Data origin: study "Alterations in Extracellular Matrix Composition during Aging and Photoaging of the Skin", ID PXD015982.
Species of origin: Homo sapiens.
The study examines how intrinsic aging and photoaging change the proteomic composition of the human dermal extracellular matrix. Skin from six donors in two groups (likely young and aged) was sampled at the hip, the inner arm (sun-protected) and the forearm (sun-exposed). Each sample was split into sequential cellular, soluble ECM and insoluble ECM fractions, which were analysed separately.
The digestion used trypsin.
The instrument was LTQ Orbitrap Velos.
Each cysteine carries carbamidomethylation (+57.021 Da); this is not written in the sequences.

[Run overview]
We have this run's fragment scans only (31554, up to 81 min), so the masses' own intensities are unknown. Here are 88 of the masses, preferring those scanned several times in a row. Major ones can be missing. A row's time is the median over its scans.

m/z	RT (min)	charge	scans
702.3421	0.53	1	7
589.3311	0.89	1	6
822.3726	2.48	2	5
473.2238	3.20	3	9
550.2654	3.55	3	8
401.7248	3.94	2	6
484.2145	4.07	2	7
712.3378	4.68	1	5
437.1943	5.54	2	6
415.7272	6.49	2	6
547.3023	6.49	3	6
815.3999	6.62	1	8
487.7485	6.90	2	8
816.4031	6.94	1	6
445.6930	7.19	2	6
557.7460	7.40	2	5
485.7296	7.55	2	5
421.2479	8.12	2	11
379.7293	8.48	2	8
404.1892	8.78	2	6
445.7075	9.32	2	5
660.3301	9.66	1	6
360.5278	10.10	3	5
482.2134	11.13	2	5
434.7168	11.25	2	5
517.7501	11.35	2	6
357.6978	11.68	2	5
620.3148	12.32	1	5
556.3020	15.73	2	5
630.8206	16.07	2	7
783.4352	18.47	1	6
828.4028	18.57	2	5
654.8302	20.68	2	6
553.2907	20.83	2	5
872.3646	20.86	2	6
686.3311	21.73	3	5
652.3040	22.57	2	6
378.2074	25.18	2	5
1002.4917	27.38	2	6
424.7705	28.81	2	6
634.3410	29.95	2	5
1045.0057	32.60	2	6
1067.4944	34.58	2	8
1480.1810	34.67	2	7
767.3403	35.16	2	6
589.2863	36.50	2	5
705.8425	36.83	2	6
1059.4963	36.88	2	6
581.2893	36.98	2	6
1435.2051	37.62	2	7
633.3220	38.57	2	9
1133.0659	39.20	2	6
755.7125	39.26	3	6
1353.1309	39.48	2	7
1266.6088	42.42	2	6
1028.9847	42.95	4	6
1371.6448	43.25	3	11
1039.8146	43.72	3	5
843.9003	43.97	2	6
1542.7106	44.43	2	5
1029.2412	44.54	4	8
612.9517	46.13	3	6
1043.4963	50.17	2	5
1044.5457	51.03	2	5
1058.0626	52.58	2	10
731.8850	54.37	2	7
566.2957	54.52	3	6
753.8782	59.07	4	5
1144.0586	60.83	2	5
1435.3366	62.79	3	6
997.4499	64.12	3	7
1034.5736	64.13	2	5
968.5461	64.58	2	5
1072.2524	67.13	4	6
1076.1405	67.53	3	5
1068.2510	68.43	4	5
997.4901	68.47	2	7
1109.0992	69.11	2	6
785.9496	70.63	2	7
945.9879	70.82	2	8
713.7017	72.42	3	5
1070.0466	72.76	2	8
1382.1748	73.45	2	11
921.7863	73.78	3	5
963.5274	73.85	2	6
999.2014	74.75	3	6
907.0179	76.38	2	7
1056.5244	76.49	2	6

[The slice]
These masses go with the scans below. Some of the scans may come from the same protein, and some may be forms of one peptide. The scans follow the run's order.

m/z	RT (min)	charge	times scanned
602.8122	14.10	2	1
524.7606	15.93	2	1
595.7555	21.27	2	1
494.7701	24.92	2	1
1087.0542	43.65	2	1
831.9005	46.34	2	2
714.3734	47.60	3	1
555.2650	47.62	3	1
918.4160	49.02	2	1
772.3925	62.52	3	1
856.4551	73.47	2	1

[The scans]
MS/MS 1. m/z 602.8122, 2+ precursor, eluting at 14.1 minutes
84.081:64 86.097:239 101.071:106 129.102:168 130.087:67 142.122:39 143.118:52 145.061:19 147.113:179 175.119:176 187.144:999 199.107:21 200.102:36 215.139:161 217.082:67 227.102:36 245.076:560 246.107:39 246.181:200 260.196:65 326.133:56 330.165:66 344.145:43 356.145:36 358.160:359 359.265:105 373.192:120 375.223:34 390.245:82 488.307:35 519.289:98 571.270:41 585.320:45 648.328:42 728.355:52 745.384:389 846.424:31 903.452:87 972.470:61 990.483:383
Possible identities:
  TLSGTPEESKR, confident
Protein: a variant or close relative of Collagen alpha-3(VI) chain (COL6A3, P12111)
Peak labels: 84.081 [K-NH3 immonium], 86.097 [L/I immonium], 145.061 [SG internal], 175.119 [y_1], 187.144 [a_2], 199.107 [TP internal], 215.139 [b_2], 217.082 [ES internal], 227.102 [PE internal], 246.107 [SGT internal], 356.145 [PEE internal], 373.192 [y_6^2], 390.245 [y_3], 519.289 [y_4], 571.270 [PEESK internal], 648.328 [y_5], 728.355 [y_6-NH3], 745.384 [y_6], 846.424 [y_7], 903.452 [y_8], 972.470 [y_9-H2O], 990.483 [y_9]

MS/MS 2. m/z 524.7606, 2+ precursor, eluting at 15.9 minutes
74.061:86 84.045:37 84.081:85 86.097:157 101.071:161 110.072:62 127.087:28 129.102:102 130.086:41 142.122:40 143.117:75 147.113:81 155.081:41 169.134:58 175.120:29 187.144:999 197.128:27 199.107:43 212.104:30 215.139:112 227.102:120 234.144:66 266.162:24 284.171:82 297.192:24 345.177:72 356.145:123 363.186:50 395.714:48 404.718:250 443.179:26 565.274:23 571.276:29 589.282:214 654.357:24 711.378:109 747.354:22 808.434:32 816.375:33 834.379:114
Against scan 1, this peptide measures about 156.10 Da lighter. The peaks in common include scan 1's b_2. Shifted by that mass: scan 1's y_3 to 234.144 (y_2 here), y_4 to 363.186 (y_3 here), y_6 to 589.282 (y_5 here), y_8 to 747.354 (y_7 here), y_9 to 834.379 (y_8 here).
Possible identities:
  TLSGTPEESK, confident
Protein: a variant or close relative of Collagen alpha-3(VI) chain (COL6A3, P12111)
Peak labels: 74.061 [a_1], 84.045 [E-H2O immonium], 84.081 [K-NH3 immonium], 86.097 [L/I immonium], 129.102 [y_1-H2O], 130.086 [y_1-NH3], 147.113 [y_1], 187.144 [a_2], 197.128 [b_2-H2O], 199.107 [TP internal], 215.139 [b_2], 227.102 [PE internal], 234.144 [y_2], 345.177 [y_3-H2O], 356.145 [PEE internal], 363.186 [y_3], 443.179 [PEES internal], 571.276 [y_5-H2O], 589.282 [y_5], 747.354 [y_7], 816.375 [y_8-H2O], 834.379 [y_8]

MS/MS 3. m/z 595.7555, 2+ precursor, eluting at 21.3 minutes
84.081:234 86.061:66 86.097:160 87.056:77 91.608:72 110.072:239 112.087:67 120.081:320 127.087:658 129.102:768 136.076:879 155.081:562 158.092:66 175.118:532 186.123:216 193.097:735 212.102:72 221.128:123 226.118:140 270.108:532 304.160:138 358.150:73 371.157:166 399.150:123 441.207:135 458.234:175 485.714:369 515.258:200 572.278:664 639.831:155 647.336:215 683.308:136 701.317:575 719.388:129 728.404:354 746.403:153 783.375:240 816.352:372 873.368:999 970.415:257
Possible identities:
  GYPGDEGGPGER, confident
Protein: Collagen alpha-3(VI) chain (COL6A3, P12111)
Peak labels: 112.087 [R-NH3 immonium], 127.087 [PG-CO internal], 136.076 [Y immonium], 155.081 [PG internal], 158.092 [y_1-NH3], 175.118 [y_1], 193.097 [a_2], 212.102 [GGP internal], 270.108 [PGD internal], 304.160 [y_2], 399.150 [PGDE internal], 441.207 [y_4-NH3], 458.234 [y_4], 485.714 [y_10^2], 515.258 [y_5], 572.278 [y_6], 683.308 [y_7-H2O], 701.317 [y_7], 816.352 [y_8], 873.368 [y_9], 970.415 [y_10]

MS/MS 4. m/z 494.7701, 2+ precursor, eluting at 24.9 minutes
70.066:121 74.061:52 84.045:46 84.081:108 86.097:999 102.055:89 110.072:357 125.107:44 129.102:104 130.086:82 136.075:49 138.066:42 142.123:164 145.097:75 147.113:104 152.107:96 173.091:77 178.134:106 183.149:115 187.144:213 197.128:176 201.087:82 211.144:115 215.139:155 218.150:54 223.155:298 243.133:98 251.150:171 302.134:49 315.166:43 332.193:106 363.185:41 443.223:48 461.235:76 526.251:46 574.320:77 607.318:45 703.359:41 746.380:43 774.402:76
Possible identities:
  LTAEIENAK, confident
Protein: Keratin, type II cuticular Hb5 (KRT85, P78386) (or a close relative)
Peak labels: 74.061 [T immonium], 84.045 [E-H2O immonium], 84.081 [K-NH3 immonium], 86.097 [L/I immonium], 102.055 [E immonium], 129.102 [y_1-H2O], 130.086 [y_1-NH3], 145.097 [TA-CO internal], 147.113 [y_1], 173.091 [TA internal], 187.144 [a_2], 197.128 [b_2-H2O], 201.087 [AE internal], 215.139 [b_2], 218.150 [y_2], 243.133 [EI internal], 302.134 [TAE internal], 315.166 [y_3-NH3], 332.193 [y_3], 443.223 [y_4-H2O], 461.235 [y_4], 574.320 [y_5], 703.359 [y_6], 774.402 [y_7]

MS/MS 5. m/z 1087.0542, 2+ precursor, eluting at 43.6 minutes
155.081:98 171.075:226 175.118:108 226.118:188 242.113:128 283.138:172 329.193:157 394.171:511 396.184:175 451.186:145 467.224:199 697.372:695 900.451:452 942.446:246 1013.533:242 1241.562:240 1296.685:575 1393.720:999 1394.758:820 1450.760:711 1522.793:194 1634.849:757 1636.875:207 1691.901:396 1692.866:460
Possible identities:
  GAQGPAGP(+15.99)AGPP(+15.99)GLIGEQGISGPR, unlikely
Protein: Collagen alpha-3(VI) chain (COL6A3, P12111), if the peptide is right
Peak labels: 155.081 [GP internal], 171.075 [GP(+15.99) internal], 175.118 [y_1], 226.118 [GPA internal], 242.113 [AGP(+15.99) internal], 283.138 [QGP internal], 329.193 [y_3], 394.171 [b_5-NH3], 467.224 [PAGP(+15.99)AG internal], 697.372 [y_14^2], 900.451 [y_9], 1013.533 [y_10], 1296.685 [y_13], 1393.720 [y_14], 1450.760 [y_15], 1634.849 [y_17]

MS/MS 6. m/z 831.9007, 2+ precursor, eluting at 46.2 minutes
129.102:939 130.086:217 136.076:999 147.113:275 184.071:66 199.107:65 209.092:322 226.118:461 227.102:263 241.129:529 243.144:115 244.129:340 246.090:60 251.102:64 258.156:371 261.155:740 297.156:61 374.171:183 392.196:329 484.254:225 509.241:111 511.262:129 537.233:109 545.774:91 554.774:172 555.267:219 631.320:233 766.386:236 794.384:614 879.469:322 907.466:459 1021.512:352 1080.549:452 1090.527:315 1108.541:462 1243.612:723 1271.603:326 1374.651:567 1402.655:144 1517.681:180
Possible identities:
  TRPEFYLNSYMNK, confident
Protein: Collagen alpha-3(VI) chain (COL6A3, P12111)
Peak labels: 129.102 [y_1-H2O], 130.086 [y_1-NH3], 136.076 [Y immonium], 147.113 [y_1], 199.107 [PE-CO internal], 209.092 [PE-H2O internal], 227.102 [PE internal], 241.129 [b_2-NH3], 243.144 [y_2-H2O], 244.129 [y_2-NH3], 246.090 [MN internal], 251.102 [SY internal], 258.156 [b_2], 261.155 [y_2], 374.171 [PEF internal], 392.196 [y_3], 484.254 [b_4], 511.262 [b_8^2], 537.233 [PEFY internal], 545.774 [b_9-H2O^2], 554.774 [b_9^2], 631.320 [b_5], 766.386 [a_6], 794.384 [b_6], 879.469 [a_7], 907.466 [b_7], 1021.512 [b_8], 1080.549 [a_9], 1090.527 [b_9-H2O], 1108.541 [b_9], 1243.612 [a_10], 1271.603 [b_10], 1374.651 [a_11], 1402.655 [b_11]

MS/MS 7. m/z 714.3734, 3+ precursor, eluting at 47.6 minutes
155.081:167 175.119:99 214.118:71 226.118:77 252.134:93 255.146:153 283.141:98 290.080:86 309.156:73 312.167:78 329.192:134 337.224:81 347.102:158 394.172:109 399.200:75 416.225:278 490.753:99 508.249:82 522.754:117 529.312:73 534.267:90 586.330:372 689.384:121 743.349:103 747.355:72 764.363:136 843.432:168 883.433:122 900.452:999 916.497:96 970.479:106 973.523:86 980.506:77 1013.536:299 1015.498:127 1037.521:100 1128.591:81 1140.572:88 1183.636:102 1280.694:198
Possible identities:
  GAQGPAGPAGPPGLIGEQGISGPR, confident
Protein: Collagen alpha-3(VI) chain (COL6A3, P12111)
Peak labels: 155.081 [GP internal], 175.119 [y_1], 226.118 [GPA internal], 252.134 [GPP internal], 255.146 [y_2-NH3], 283.141 [QGP internal], 309.156 [GPPG internal], 312.167 [y_3-NH3], 329.192 [y_3], 394.172 [b_5-NH3], 399.200 [y_4-NH3], 416.225 [y_4], 529.312 [y_5], 586.330 [y_6], 689.384 [y_14^2], 764.363 [b_10], 843.432 [y_8], 883.433 [y_9-NH3], 900.452 [y_9], 1013.536 [y_10], 1015.498 [b_13], 1128.591 [b_14], 1183.636 [y_12], 1280.694 [y_13]

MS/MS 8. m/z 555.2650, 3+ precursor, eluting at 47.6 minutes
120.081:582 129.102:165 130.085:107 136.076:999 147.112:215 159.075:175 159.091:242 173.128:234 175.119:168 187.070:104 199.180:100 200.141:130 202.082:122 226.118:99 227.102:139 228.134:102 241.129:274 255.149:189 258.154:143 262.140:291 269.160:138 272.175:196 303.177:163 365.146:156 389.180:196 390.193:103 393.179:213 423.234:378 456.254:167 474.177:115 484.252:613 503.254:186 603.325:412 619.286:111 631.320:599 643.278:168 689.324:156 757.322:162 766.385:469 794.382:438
Compared with scan 6, the neutral mass is about 0.99 Da heavier. Shared peaks include scan 6's b_2, b_4, b_5, b_6 and y_1. Moved by the same mass: scan 6's y_2 to 262.140, y_3 to 393.179.
Possible identities:
  TRPEFYLNSYMN(+0.98)K, confident
Protein: Collagen alpha-3(VI) chain (COL6A3, P12111)
Peak labels: 120.081 [F immonium], 129.102 [y_1-H2O], 130.085 [y_1-NH3], 136.076 [Y immonium], 147.112 [y_1], 200.141 [LN-CO internal], 202.082 [NS internal], 227.102 [PE internal], 228.134 [LN internal], 241.129 [b_2-NH3], 258.154 [b_2], 262.140 [y_2], 365.146 [NSY internal], 389.180 [b_6-NH3^2], 393.179 [y_3], 456.254 [a_4], 484.252 [b_4], 603.325 [a_5], 631.320 [b_5], 643.278 [y_5], 757.322 [y_6], 766.385 [a_6], 794.382 [b_6]

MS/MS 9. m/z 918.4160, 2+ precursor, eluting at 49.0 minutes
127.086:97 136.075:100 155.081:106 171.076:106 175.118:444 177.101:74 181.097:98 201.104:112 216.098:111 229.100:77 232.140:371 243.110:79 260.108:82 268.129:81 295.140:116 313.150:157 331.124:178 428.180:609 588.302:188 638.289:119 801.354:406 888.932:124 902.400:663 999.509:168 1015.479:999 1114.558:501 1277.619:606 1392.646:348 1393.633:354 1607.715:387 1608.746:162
Possible identities:
  MPSQDYVLTYNYEGR, confident
Protein: Desmocollin-3 (DSC3, Q14574)
Peak labels: 136.075 [Y immonium], 175.118 [y_1], 201.104 [a_2], 216.098 [SQ internal], 229.100 [b_2], 232.140 [y_2], 295.140 [PSQ-H2O internal], 313.150 [PSQ internal], 331.124 [SQD internal], 428.180 [PSQD internal], 638.289 [y_5], 801.354 [y_6], 902.400 [y_7], 1015.479 [y_8], 1114.558 [y_9], 1277.619 [y_10], 1392.646 [y_11], 1607.715 [y_13]

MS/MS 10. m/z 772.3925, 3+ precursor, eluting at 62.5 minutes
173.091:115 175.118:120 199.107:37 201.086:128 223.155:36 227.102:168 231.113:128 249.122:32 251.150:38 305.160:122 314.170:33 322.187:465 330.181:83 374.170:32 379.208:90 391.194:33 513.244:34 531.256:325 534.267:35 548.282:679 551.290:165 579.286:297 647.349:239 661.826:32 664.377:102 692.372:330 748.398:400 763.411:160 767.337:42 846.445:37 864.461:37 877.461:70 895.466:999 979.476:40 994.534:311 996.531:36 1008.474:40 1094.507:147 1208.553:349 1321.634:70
Possible identities:
  AELQHIATDDNLVFTVPEFR, confident
Protein: Collagen alpha-3(VI) chain (COL6A3, P12111)
Peak labels: 173.091 [a_2], 175.118 [y_1], 199.107 [PE-CO internal], 201.086 [b_2], 223.155 [HI-CO internal], 227.102 [PE internal], 231.113 [FT-H2O internal], 249.122 [FT internal], 251.150 [HI internal], 305.160 [y_2-NH3], 314.170 [b_3], 322.187 [y_2], 374.170 [PEF internal], 379.208 [LQH internal], 531.256 [y_4-NH3], 548.282 [y_4], 551.290 [a_5], 579.286 [b_5], 647.349 [y_5], 664.377 [a_6], 692.372 [b_6], 748.398 [y_6], 763.411 [b_7], 846.445 [b_8-H2O], 864.461 [b_8], 877.461 [y_7-H2O], 895.466 [y_7], 979.476 [b_9], 994.534 [y_8], 1094.507 [b_10], 1208.553 [b_11], 1321.634 [b_12]

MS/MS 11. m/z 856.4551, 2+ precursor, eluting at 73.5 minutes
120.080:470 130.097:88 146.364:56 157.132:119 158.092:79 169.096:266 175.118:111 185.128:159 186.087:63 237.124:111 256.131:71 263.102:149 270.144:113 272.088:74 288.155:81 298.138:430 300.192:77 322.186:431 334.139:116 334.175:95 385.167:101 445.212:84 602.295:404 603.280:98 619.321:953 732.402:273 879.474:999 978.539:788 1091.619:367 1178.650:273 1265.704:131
Possible identities:
  IAFDSSLVFIPAEFR, confident
Protein: Collagen alpha-3(VI) chain (COL6A3, P12111)
Peak labels: 120.080 [F immonium], 157.132 [a_2], 158.092 [y_1-NH3], 169.096 [PA internal], 175.118 [y_1], 185.128 [b_2], 263.102 [FD internal], 270.144 [SSL-H2O internal], 288.155 [SSL internal], 298.138 [PAE internal], 300.192 [SLV internal], 322.186 [y_2], 334.139 [AFD internal], 602.295 [y_5-NH3], 603.280 [b_6-H2O], 619.321 [y_5], 732.402 [y_6], 879.474 [y_7], 978.539 [y_8], 1091.619 [y_9], 1178.650 [y_10]

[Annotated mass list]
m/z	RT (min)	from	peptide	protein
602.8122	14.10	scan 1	TLSGTPEESKR	a variant or close relative of COL6A3
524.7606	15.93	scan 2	TLSGTPEESK	a variant or close relative of COL6A3
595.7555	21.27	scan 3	GYPGDEGGPGER	COL6A3
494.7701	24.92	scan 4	LTAEIENAK	KRT85 (or a close relative)
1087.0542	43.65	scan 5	GAQGPAGP(+15.99)AGPP(+15.99)GLIGEQGISGPR (only a guess)	COL6A3, if the peptide is right
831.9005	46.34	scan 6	TRPEFYLNSYMNK	COL6A3
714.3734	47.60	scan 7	GAQGPAGPAGPPGLIGEQGISGPR	COL6A3
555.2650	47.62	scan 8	TRPEFYLNSYMN(+0.98)K	COL6A3
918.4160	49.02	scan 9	MPSQDYVLTYNYEGR	DSC3
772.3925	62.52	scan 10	AELQHIATDDNLVFTVPEFR	COL6A3
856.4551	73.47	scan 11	IAFDSSLVFIPAEFR	COL6A3

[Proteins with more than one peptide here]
- Scans 1, 2, 3, 6, 7, 8, 10 and 11: 7 peptides of Collagen alpha-3(VI) chain (COL6A3, P12111) or of its close relatives. Scan 5 may belong here too.